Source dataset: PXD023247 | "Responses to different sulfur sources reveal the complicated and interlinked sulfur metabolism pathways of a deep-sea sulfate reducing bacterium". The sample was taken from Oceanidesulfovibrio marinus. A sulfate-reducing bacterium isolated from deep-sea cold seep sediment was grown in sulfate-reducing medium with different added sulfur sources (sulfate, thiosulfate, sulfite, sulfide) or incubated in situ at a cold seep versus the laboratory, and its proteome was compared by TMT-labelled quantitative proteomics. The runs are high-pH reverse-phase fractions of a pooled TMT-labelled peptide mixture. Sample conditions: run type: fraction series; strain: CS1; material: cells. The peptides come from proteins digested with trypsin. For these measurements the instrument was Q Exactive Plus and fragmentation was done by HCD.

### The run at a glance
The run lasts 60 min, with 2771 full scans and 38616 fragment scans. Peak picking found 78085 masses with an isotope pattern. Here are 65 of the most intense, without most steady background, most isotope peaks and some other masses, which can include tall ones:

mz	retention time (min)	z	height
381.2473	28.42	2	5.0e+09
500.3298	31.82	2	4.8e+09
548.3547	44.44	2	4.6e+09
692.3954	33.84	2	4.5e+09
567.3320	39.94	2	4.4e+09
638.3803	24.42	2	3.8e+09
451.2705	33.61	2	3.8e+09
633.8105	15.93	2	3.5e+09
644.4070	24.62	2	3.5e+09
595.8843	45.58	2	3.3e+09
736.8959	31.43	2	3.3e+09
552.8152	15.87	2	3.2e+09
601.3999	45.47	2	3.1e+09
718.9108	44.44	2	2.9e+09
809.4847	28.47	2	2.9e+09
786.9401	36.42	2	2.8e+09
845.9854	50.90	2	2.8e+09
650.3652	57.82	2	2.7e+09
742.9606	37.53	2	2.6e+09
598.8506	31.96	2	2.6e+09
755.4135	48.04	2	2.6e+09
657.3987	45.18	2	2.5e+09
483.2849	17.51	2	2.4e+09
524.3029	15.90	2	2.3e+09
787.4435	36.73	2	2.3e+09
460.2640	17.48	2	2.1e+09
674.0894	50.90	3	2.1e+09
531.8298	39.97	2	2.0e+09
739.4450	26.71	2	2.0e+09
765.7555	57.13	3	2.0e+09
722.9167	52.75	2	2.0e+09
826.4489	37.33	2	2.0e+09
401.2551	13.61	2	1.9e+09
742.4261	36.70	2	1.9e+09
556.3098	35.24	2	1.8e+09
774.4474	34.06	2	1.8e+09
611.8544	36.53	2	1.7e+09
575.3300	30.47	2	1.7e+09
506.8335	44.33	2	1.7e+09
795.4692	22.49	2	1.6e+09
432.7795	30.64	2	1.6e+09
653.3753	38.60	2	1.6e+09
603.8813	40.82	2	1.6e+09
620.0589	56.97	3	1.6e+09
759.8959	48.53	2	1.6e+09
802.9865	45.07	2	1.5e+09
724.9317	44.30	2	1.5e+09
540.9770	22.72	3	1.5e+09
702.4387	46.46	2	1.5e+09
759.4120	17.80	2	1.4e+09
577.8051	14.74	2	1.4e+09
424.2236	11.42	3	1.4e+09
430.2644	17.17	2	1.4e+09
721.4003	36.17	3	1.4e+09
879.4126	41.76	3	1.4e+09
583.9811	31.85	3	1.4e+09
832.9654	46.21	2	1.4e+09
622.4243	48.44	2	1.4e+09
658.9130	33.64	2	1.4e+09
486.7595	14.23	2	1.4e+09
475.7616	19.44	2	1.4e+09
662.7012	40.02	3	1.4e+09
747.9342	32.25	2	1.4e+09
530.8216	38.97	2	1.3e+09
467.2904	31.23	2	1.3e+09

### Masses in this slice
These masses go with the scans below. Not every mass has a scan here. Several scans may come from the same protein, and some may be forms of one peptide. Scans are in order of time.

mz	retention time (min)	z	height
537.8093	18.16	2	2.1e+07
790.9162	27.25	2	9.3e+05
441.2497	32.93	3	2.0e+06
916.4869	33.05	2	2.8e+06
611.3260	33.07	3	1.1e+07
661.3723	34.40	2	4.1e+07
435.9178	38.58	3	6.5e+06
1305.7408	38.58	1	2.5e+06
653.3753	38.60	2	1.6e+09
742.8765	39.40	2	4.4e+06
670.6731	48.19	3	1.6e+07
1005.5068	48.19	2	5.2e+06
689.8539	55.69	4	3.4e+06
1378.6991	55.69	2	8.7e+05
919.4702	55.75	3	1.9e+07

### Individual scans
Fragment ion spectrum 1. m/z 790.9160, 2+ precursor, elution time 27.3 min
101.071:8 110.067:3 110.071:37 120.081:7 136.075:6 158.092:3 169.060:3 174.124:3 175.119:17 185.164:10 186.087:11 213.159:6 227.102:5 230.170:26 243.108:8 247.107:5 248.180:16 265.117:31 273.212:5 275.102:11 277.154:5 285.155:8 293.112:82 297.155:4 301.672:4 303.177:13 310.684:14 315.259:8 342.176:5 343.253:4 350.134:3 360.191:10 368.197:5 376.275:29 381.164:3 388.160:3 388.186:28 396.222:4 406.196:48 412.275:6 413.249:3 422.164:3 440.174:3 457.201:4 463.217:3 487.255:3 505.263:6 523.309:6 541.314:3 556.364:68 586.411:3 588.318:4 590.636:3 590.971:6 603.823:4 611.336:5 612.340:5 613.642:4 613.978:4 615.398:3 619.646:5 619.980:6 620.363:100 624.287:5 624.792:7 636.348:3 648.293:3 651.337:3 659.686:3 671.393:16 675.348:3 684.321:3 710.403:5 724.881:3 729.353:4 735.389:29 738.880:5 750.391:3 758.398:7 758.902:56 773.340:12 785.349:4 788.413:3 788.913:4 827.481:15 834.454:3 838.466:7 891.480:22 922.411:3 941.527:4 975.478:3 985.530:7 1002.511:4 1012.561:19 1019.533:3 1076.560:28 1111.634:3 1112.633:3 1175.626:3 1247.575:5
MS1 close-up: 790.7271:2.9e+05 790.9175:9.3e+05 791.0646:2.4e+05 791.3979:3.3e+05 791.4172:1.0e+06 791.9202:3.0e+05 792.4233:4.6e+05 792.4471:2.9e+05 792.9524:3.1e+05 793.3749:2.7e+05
What each peak is:
  376.275 y1
  523.309 y2
  620.363 y3
  735.389 y4
  834.454 y5
  891.480 y6
  1019.533 y7
  1076.560 y8
  1175.626 y9
  588.318 y9²⁺
  293.112 b2
  406.196 b3
  505.263 b4
  556.364 y3-CH4SO
  671.393 y4-CH4SO
  827.481 y6-CH4SO
  1002.511 y7-NH3
  1012.561 y8-CH4SO
  1111.634 y9-CH4SO
  636.348 y10-NH3²⁺
  275.102 b2-H2O
  388.186 b3-H2O
  487.255 b4-H2O
  729.353 b7-H2O
  265.117 a2
  158.092 int. GQ-CO
  185.164 int. LV-CO
  186.087 int. GQ
  213.159 int. LV
  243.108 int. GQG
  277.154 int. YL
  285.155 int. VGQ
  342.176 int. VGQG
  101.071 Q immonium
  136.075 Y immonium
  230.170 intact tag
  1112.633 y9-CH4SO+i
Candidate: EYLVGQGVDPM(ox)K(tmt)
Match probability: 99%
Protein: OmpA-like domain-containing protein (DQK91_12675, A0A6P1ZG84)

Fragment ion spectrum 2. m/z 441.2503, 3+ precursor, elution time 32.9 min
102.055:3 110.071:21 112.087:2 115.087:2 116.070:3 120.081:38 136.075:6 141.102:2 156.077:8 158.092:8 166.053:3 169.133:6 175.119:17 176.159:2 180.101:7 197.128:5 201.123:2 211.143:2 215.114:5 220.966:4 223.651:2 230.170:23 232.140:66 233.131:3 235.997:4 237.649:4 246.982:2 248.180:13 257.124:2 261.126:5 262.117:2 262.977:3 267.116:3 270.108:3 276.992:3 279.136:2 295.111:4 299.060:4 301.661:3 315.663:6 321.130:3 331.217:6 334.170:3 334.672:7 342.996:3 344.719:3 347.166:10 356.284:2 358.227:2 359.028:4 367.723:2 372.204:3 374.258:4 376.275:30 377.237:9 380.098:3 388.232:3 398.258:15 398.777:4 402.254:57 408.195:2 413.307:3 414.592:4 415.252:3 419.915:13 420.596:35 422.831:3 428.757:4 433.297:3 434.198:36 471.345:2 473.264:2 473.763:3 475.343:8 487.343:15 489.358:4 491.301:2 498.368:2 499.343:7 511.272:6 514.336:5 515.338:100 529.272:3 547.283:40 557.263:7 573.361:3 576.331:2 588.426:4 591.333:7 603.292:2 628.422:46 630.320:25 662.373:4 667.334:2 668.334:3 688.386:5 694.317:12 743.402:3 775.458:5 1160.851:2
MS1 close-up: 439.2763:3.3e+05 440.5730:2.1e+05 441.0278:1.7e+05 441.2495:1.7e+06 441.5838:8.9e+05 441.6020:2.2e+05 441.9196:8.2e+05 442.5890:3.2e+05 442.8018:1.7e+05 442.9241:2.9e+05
What each peak is:
  175.119 y1
  232.140 y2
  347.166 y3
  434.198 y4
  547.283 y5
  694.317 y6
  331.217 b1
  402.254 b2
  515.338 b3
  628.422 b4
  775.458 b5
  158.092 y1-NH3
  215.114 y2-NH3
  529.272 y5-H2O
  630.320 y6-CH4SO
  743.402 y7-CH4SO
  374.258 a2
  487.343 a3
  419.915 p-CH4SO³⁺
  201.123 int. LS
  233.131 int. IM(ox)-CO
  261.126 int. IM(ox)
  112.087 R-NH3 immonium
  230.170 intact tag
Candidate: (tmt)-TAIIM(ox)LSDGR
Match probability: 99%
Protein: OmpA-like domain-containing protein (DQK91_12675, A0A6P1ZG84)

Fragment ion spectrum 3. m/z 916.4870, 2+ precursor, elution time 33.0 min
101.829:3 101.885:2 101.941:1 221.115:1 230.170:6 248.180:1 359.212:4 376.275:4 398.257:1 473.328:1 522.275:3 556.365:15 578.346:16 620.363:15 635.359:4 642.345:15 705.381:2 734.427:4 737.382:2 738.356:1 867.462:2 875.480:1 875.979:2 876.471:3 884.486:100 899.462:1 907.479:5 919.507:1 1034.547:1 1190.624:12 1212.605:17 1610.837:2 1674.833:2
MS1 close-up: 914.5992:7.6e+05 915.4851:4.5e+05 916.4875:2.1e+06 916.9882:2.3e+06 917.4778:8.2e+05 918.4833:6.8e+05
What each peak is:
  376.275 y1
  620.363 y3
  737.382 y11²⁺
  359.212 b1
  522.275 b2
  635.359 b3
  734.427 b4
  919.507 b6
  1212.605 b9
  556.365 y3-CH4SO
  1034.547 y8-CH4SO
  705.381 y11-CH4SO²⁺
  884.486 p-CH4SO²⁺
  907.479 p-H2O²⁺
  230.170 intact tag
Candidate: (tmt)-EYLVGQGVDPM(ox)K(tmt) plus a sodium ion in place of a proton (+21.982 Da), site not determined
Match probability: 90%
Protein: OmpA-like domain-containing protein (DQK91_12675, A0A6P1ZG84)

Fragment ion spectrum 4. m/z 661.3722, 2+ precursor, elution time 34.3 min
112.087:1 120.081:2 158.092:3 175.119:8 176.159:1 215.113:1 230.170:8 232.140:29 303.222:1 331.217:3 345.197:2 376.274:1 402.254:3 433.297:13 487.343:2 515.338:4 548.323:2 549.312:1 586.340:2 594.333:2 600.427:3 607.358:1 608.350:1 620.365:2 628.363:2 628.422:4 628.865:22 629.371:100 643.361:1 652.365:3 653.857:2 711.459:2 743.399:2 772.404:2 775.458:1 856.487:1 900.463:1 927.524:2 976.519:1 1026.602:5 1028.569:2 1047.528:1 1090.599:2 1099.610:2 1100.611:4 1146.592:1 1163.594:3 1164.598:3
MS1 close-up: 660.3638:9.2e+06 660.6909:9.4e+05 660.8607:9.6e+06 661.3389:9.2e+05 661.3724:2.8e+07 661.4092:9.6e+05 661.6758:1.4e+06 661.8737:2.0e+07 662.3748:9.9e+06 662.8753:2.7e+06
The same neutral mass as scan 2, at another charge. Recurring here: that scan's b1, b2, b3, b4, b5, y1 and y2.
What each peak is:
  175.119 y1
  232.140 y2
  331.217 b1
  402.254 b2
  515.338 b3
  628.422 b4
  775.458 b5
  1090.599 b8
  158.092 y1-NH3
  215.113 y2-NH3
  743.399 y7-CH4SO
  856.487 y8-CH4SO
  927.524 y9-CH4SO
  711.459 b5-CH4SO
  1026.602 b8-CH4SO
  303.222 a1
  487.343 a3
  600.427 a4
  629.371 p-CH4SO²⁺
  652.365 p-H2O²⁺
  112.087 R-NH3 immonium
  230.170 intact tag
Candidate: (tmt)-TAIIM(ox)LSDGR
Match probability: 99%
Protein: OmpA-like domain-containing protein (DQK91_12675, A0A6P1ZG84)

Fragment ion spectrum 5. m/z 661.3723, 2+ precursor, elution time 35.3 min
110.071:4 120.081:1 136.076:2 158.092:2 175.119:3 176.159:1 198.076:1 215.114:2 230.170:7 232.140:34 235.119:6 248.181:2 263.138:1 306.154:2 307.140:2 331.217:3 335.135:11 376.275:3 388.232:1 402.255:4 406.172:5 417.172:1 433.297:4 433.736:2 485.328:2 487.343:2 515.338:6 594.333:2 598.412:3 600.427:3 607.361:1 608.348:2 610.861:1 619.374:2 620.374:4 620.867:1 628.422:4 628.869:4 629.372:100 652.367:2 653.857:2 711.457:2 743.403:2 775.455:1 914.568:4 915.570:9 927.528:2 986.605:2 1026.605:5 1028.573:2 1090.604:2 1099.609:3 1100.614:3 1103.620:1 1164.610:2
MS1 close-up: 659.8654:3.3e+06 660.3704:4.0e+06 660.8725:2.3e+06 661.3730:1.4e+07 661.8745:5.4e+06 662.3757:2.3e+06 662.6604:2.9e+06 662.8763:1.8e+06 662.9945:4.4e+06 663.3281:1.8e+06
Same precursor as scan 4. Shared peaks include that scan's b1, b2, b3, b4, b5, b8, y1 and y2.
What each peak is:
  175.119 y1
  232.140 y2
  331.217 b1
  402.255 b2
  515.338 b3
  628.422 b4
  775.455 b5
  1090.604 b8
  158.092 y1-NH3
  215.114 y2-NH3
  417.172 y4-NH3
  743.403 y7-CH4SO
  927.528 y9-CH4SO
  711.457 b5-CH4SO
  1026.605 b8-CH4SO
  487.343 a3
  600.427 a4
  629.372 p-CH4SO²⁺
  652.367 p-H2O²⁺
  230.170 intact tag
Candidate: (tmt)-TAIIM(ox)LSDGR
Match probability: 99%
Protein: OmpA-like domain-containing protein (DQK91_12675, A0A6P1ZG84)

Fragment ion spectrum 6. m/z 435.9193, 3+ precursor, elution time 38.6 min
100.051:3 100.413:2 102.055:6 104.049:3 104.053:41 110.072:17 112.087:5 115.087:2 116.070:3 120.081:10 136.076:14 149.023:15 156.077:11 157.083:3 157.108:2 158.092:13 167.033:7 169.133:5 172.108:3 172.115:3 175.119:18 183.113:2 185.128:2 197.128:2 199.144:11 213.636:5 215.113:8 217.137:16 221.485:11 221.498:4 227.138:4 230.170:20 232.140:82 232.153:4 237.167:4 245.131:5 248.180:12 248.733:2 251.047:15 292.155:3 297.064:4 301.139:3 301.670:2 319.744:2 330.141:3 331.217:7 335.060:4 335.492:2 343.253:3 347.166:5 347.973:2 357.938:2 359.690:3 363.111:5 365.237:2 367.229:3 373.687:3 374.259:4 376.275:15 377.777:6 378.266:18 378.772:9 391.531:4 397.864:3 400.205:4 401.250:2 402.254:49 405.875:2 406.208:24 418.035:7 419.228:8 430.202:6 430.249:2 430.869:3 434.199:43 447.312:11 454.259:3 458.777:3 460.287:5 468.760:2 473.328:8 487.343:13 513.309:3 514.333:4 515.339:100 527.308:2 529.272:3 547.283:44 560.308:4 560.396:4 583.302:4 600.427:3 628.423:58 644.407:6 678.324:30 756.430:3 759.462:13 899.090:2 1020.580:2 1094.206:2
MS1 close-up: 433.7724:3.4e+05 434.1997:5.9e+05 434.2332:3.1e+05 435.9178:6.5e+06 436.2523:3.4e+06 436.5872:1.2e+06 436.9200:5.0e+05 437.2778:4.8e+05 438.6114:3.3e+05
Relative to scan 2, the neutral mass is about 15.99 Da lighter. The peaks in common include that scan's b2, b3, b4, y1, y2, y3, y4 and y5. Moved by the same mass: scan 2's b5 to 759.462, y6 to 678.324.
What each peak is:
  175.119 y1
  232.140 y2
  347.166 y3
  434.199 y4
  547.283 y5
  678.324 y6
  331.217 b1
  402.254 b2
  515.339 b3
  628.423 b4
  759.462 b5
  157.108 y1-H2O
  158.092 y1-NH3
  215.113 y2-NH3
  330.141 y3-NH3
  529.272 y5-H2O
  374.259 a2
  487.343 a3
  600.427 a4
  185.128 int. AI
  217.137 int. IM-CO
  245.131 int. IM
  104.053 M immonium
  112.087 R-NH3 immonium
  230.170 intact tag
Candidate: (tmt)-TAIIMLSDGR
Match probability: 99%
Protein: OmpA-like domain-containing protein (DQK91_12675, A0A6P1ZG84)

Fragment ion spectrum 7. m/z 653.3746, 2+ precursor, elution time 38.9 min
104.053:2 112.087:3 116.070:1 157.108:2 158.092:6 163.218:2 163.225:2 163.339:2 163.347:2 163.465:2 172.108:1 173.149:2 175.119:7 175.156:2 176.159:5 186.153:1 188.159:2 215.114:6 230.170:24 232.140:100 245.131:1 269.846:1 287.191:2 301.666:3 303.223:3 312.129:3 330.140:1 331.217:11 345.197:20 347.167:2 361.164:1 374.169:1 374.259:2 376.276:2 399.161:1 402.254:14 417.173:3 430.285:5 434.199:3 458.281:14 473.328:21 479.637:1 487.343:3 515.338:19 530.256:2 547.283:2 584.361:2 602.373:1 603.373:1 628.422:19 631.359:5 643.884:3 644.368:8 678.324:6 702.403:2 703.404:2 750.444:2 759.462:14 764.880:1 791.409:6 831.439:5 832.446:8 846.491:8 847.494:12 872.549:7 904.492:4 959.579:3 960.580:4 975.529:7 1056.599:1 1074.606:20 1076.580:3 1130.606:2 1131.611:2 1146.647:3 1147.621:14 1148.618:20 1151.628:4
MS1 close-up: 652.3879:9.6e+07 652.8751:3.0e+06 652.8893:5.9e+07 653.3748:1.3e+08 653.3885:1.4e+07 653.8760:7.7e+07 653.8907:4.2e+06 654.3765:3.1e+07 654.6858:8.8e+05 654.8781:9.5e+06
The same neutral mass as scan 6, at another charge and at about the same time. Recurring here: scan 6's b4, b5, y1, y2, y3, y4, y5 and y6.
What each peak is:
  175.119 y1
  232.140 y2
  347.167 y3
  434.199 y4
  547.283 y5
  678.324 y6
  791.409 y7
  904.492 y8
  975.529 y9
  331.217 b1
  402.254 b2
  515.338 b3
  628.422 b4
  759.462 b5
  872.549 b6
  959.579 b7
  1074.606 b8
  157.108 y1-H2O
  158.092 y1-NH3
  215.114 y2-NH3
  330.140 y3-NH3
  417.173 y4-NH3
  530.256 y5-NH3
  1056.599 b8-H2O
  303.223 a1
  374.259 a2
  487.343 a3
  644.368 p-H2O²⁺
  245.131 int. IM
  104.053 M immonium
  112.087 R-NH3 immonium
  230.170 intact tag
  960.580 b7+i
Candidate: (tmt)-TAIIMLSDGR
Match probability: 99%
Protein: OmpA-like domain-containing protein (DQK91_12675, A0A6P1ZG84)
Probably co-isolated: (tmt)-DLPFEPK(tmt) (2+, m/z 652.39): y1 376.276, b2 458.281, y2 473.328, y3 602.373, b4 702.403, b5 831.439, y5 846.491

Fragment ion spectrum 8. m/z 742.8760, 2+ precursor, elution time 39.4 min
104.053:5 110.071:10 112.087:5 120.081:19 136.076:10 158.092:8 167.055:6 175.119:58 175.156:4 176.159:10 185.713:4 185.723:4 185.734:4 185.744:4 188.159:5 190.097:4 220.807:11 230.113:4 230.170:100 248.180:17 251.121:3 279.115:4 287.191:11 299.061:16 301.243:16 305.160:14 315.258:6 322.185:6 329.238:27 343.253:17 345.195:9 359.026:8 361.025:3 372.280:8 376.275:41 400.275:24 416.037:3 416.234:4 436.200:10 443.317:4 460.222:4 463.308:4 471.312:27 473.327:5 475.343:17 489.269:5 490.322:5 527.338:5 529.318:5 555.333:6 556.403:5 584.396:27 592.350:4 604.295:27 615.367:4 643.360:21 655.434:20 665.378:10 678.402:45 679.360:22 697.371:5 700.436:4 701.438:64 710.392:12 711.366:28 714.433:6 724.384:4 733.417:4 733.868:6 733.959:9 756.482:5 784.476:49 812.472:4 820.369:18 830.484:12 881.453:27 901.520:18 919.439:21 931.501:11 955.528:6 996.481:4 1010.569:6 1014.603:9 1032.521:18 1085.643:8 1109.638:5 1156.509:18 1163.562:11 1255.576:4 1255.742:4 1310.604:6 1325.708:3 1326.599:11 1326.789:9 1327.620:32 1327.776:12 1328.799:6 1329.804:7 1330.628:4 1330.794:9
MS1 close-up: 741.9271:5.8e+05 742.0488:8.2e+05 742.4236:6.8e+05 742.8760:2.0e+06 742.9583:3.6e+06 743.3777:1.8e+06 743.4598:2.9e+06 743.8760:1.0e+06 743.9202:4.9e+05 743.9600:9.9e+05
What each peak is:
  175.119 y1
  322.185 y2
  665.378 y5
  881.453 y7
  996.481 y8
  1156.509 y9
  329.238 b1
  489.269 b2
  604.295 b3
  820.369 b5
  919.439 b6
  1032.521 b7
  1163.562 b8
  158.092 y1-NH3
  305.160 y2-NH3
  436.200 y3-NH3
  301.243 a1
  733.868 p-H2O²⁺
  104.053 M immonium
  112.087 R-NH3 immonium
  120.081 F immonium
  230.170 intact tag
Candidate: (tmt)-VC(cam)DSEVIMFR
Match probability: 99%
Protein: OmpA-like domain-containing protein (DQK91_12675, A0A6P1ZG84)

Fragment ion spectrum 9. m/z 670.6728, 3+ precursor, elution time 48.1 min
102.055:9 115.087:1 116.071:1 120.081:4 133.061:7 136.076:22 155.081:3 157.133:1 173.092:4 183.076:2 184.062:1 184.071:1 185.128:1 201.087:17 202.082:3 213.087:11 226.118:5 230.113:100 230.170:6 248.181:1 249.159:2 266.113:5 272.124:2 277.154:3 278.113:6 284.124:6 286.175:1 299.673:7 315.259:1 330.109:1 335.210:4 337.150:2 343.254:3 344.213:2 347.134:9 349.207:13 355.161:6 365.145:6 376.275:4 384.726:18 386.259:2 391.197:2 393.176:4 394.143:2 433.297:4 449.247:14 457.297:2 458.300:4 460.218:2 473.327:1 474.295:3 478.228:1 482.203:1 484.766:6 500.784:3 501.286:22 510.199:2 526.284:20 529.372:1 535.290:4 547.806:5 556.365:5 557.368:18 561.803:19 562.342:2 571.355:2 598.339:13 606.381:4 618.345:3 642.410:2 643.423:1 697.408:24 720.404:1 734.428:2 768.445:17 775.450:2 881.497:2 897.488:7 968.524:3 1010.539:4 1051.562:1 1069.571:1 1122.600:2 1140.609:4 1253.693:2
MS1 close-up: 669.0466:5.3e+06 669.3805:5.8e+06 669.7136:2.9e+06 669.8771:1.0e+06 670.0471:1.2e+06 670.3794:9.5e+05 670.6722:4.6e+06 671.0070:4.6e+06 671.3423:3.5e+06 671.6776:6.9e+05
What each peak is:
  133.061 y1
  230.113 y2
  393.176 y3
  386.259 b2
  501.286 b3
  598.339 b4
  697.408 b5
  768.445 b6
  897.488 b7
  968.524 b8
  1069.571 b9
  1140.609 b10
  1253.693 b11
  213.087 y2-NH3
  1051.562 b9-H2O
  1122.600 b10-H2O
  155.081 int. AT-H2O
  157.133 int. AI-CO
  173.092 int. AT
  183.076 int. AE-H2O
  184.071 int. NS-H2O
  185.128 int. AI
  201.087 int. AE
  202.082 int. NS
  249.159 int. IY-CO
  272.124 int. AEA
  277.154 int. IY
  278.113 int. YN
  286.175 int. TAI
  347.134 int. YNS-H2O
  365.145 int. YNS
  391.197 int. IYN
  478.228 int. IYNS
  102.055 E immonium
  136.076 Y immonium
  230.170 intact tag
Candidate: (tmt)-GVDPVAEATAIYNSYPN
Match probability: 99%
Protein: OmpA-like domain-containing protein (DQK91_12675, A0A6P1ZG84)

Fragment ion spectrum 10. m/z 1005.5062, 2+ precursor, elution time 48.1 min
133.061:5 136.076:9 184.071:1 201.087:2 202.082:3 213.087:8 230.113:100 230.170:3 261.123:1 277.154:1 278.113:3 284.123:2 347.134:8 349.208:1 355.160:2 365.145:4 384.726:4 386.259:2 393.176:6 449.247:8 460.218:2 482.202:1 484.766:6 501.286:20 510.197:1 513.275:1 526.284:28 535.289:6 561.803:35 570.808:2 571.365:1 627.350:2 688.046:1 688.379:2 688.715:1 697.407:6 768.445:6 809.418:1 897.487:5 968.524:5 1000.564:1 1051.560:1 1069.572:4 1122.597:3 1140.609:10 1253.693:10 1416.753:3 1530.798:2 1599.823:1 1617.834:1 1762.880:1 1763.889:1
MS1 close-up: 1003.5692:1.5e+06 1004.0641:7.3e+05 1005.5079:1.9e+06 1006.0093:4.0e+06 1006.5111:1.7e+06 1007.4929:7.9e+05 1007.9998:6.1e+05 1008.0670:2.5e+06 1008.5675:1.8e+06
Same neutral mass as scan 9, in a different charge state and at about the same time. The peaks in common include that scan's b7, b8, b9, b10, b11, y1, y2 and y3.
What each peak is:
  133.061 y1
  230.113 y2
  393.176 y3
  386.259 b2
  501.286 b3
  697.407 b5
  768.445 b6
  897.487 b7
  968.524 b8
  1069.572 b9
  1140.609 b10
  1253.693 b11
  1416.753 b12
  1530.798 b13
  1617.834 b14
  213.087 y2-NH3
  1051.560 b9-H2O
  1122.597 b10-H2O
  1599.823 b14-H2O
  1762.880 b15-H2O
  184.071 int. NS-H2O
  201.087 int. AE
  202.082 int. NS
  261.123 int. YP
  277.154 int. IY
  278.113 int. YN
  347.134 int. YNS-H2O
  365.145 int. YNS
  136.076 Y immonium
  230.170 intact tag
  1763.889 b15-H2O+i
Candidate: (tmt)-GVDPVAEATAIYNSYPN
Match probability: 99%
Protein: OmpA-like domain-containing protein (DQK91_12675, A0A6P1ZG84)

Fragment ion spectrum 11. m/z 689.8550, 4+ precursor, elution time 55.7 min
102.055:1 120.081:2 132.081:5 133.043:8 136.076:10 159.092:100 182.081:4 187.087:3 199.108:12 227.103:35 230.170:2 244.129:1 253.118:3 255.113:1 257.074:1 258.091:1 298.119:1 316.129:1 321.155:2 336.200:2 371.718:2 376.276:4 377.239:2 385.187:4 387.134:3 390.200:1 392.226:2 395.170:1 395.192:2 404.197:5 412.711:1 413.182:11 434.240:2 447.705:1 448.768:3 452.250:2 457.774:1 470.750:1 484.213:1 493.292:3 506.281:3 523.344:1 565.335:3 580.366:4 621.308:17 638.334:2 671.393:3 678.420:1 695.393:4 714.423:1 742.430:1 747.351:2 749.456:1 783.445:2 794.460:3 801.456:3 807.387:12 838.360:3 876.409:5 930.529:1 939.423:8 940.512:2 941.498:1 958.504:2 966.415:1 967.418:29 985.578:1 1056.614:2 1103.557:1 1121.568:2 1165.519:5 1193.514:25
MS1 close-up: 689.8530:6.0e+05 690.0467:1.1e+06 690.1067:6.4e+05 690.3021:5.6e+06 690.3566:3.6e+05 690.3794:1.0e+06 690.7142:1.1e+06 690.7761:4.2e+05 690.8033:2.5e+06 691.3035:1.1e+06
What each peak is:
  376.276 y1
  523.344 y2
  580.366 y3
  695.393 y4
  794.460 y5
  714.423 b4
  801.456 b5
  985.578 b7
  1056.614 b8
  783.445 b5-H2O
  102.055 E immonium
  120.081 F immonium
  133.043 C(cam) immonium
  230.170 intact tag
Candidate: (tmt)-EILESIAALN(deam)DC(cam)SC(cam)GVVDGFK(tmt)
Match probability: 75%
Also possible: (tmt)-EILESIAALNDC(cam)SC(cam)GVVDGFK(tmt) at M+1, 15%
The 1 Da shift has two readings: isotope or deamidation.
Protein: OmpA-like domain-containing protein (DQK91_12675, A0A6P1ZG84)

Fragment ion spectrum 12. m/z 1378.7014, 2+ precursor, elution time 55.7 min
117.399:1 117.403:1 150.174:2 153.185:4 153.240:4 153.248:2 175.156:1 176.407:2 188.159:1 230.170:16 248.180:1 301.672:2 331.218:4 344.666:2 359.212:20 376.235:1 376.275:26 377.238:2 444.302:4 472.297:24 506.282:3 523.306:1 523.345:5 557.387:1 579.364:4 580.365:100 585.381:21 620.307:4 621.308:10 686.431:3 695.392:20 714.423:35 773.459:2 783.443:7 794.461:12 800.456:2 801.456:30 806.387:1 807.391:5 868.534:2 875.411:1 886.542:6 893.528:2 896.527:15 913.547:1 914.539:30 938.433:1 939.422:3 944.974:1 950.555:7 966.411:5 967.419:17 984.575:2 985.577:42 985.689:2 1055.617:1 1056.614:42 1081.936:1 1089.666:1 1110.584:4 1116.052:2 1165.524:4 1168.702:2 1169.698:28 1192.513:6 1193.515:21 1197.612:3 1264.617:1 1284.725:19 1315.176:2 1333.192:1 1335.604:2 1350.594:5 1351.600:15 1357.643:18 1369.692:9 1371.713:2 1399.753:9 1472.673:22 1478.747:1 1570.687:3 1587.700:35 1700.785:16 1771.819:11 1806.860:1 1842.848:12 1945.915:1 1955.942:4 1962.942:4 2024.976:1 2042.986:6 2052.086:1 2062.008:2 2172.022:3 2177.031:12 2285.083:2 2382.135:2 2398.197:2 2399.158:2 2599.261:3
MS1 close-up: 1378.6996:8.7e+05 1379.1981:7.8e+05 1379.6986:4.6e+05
What each peak is:
  376.275 y1
  523.345 y2
  580.365 y3
  695.392 y4
  794.461 y5
  893.528 y6
  950.555 y7
  1110.584 y8
  1197.612 y9
  1357.643 y10
  1472.673 y11
  1587.700 y12
  1700.785 y13
  1771.819 y14
  1842.848 y15
  1955.942 y16
  2042.986 y17
  2172.022 y18
  2285.083 y19
  2398.197 y20
  359.212 b1
  472.297 b2
  585.381 b3
  714.423 b4
  801.456 b5
  914.539 b6
  985.577 b7
  1056.614 b8
  1169.698 b9
  1284.725 b10
  1399.753 b11
  1806.860 b14
  1962.942 b16
  2062.008 b17
  2177.031 b18
  2024.976 y17-H2O
  783.443 b5-H2O
  896.527 b6-H2O
  1945.915 b16-NH3
  331.218 a1
  444.302 a2
  557.387 a3
  686.431 a4
  773.459 a5
  886.542 a6
  1369.692 p-H2O²⁺
  230.170 intact tag
Candidate: (tmt)-EILESIAALN(deam)DC(cam)SC(cam)GVVDGFK(tmt)
Match probability: 99%
Protein: OmpA-like domain-containing protein (DQK91_12675, A0A6P1ZG84)

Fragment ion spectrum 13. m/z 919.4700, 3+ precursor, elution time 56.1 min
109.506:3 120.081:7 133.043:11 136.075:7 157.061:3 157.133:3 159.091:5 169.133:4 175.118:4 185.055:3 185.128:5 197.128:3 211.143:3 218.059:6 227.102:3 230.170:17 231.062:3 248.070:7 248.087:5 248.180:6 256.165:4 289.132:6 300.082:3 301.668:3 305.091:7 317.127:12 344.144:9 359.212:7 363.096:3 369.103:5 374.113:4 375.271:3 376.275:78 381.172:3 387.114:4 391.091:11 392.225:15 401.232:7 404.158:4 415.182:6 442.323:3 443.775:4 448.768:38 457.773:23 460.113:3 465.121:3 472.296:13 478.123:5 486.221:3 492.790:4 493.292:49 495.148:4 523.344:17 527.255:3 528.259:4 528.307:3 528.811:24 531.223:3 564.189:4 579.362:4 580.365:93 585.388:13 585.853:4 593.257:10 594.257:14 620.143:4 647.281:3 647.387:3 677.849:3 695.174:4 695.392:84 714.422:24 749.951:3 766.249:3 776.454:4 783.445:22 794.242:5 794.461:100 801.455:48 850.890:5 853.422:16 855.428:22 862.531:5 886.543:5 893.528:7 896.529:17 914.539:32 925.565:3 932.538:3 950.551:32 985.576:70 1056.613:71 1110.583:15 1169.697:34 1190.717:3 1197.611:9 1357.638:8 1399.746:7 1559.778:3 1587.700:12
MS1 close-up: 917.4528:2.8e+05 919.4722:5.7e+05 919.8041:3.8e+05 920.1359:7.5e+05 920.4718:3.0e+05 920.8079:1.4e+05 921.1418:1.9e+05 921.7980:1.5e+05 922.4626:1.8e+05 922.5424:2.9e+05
Same neutral mass as scan 12, in a different charge state and at about the same time. The peaks in common include that scan's y4, y5, y6, y7, y8, y9, y10 and y12.
What each peak is:
  376.275 y1
  523.344 y2
  580.365 y3
  695.392 y4
  794.461 y5
  893.528 y6
  950.551 y7
  1110.583 y8
  1197.611 y9
  1357.638 y10
  1587.700 y12
  850.890 y13²⁺
  359.212 b1
  472.296 b2
  714.422 b4
  801.455 b5
  914.539 b6
  985.576 b7
  1056.613 b8
  1169.697 b9
  1399.746 b11
  1559.778 b12
  776.454 y5-H2O
  932.538 y7-H2O
  783.445 b5-H2O
  896.529 b6-H2O
  886.543 a6
  157.133 int. IA-CO
  185.128 int. IA
  218.059 int. C(cam)G
  231.062 int. N(deam)D
  248.070 int. C(cam)S
  256.165 int. IAA
  305.091 int. SC(cam)G
  317.127 int. C(cam)GV
  344.144 int. LN(deam)D
  363.096 int. DC(cam)S
  391.091 int. N(deam)DC(cam)
  404.158 int. SC(cam)GV
  415.182 int. ALN(deam)D
  465.121 int. C(cam)SC(cam)G
  478.123 int. N(deam)DC(cam)S
  120.081 F immonium
  133.043 C(cam) immonium
  230.170 intact tag
Candidate: (tmt)-EILESIAALN(deam)DC(cam)SC(cam)GVVDGFK(tmt)
Match probability: 95%
Protein: OmpA-like domain-containing protein (DQK91_12675, A0A6P1ZG84)

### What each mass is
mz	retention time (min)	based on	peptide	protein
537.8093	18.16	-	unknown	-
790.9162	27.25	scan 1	EYLVGQGVDPM(ox)K(tmt)	OmpA-like domain-containing protein (A0A6P1ZG84)
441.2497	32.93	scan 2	(tmt)-TAIIM(ox)LSDGR	OmpA-like domain-containing protein (A0A6P1ZG84)
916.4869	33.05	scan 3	(tmt)-EYLVGQGVDPM(ox)K(tmt), carrying a sodium ion in place of a proton (+21.982 Da) at an undetermined site	OmpA-like domain-containing protein (A0A6P1ZG84)
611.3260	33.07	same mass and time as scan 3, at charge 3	(tmt)-EYLVGQGVDPM(ox)K(tmt) and a sodium ion in place of a proton (+21.982 Da), position not fixed by the fragments	OmpA-like domain-containing protein (A0A6P1ZG84)
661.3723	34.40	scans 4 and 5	(tmt)-TAIIM(ox)LSDGR	OmpA-like domain-containing protein (A0A6P1ZG84)
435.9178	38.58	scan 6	(tmt)-TAIIMLSDGR	OmpA-like domain-containing protein (A0A6P1ZG84)
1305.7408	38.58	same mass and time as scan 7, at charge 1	(tmt)-TAIIMLSDGR	OmpA-like domain-containing protein (A0A6P1ZG84)
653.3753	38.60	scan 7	(tmt)-TAIIMLSDGR	OmpA-like domain-containing protein (A0A6P1ZG84)
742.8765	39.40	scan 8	(tmt)-VC(cam)DSEVIMFR	OmpA-like domain-containing protein (A0A6P1ZG84)
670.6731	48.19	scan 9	(tmt)-GVDPVAEATAIYNSYPN	OmpA-like domain-containing protein (A0A6P1ZG84)
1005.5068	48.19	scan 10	(tmt)-GVDPVAEATAIYNSYPN	OmpA-like domain-containing protein (A0A6P1ZG84)
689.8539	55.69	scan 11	(tmt)-EILESIAALN(deam)DC(cam)SC(cam)GVVDGFK(tmt) (uncertain)	OmpA-like domain-containing protein (A0A6P1ZG84)
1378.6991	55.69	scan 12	(tmt)-EILESIAALN(deam)DC(cam)SC(cam)GVVDGFK(tmt)	OmpA-like domain-containing protein (A0A6P1ZG84)
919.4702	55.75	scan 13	(tmt)-EILESIAALN(deam)DC(cam)SC(cam)GVVDGFK(tmt)	OmpA-like domain-containing protein (A0A6P1ZG84)

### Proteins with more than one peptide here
- Scans 1, 2, 3, 4, 5, 6, 7, 8, 9, 10, 11, 12 and 13: 5 peptides of OmpA-like domain-containing protein (DQK91_12675, A0A6P1ZG84). These scans cover residues 139-148, 152-168, 184-204, 226-235 and 296-307 of its 340 residues.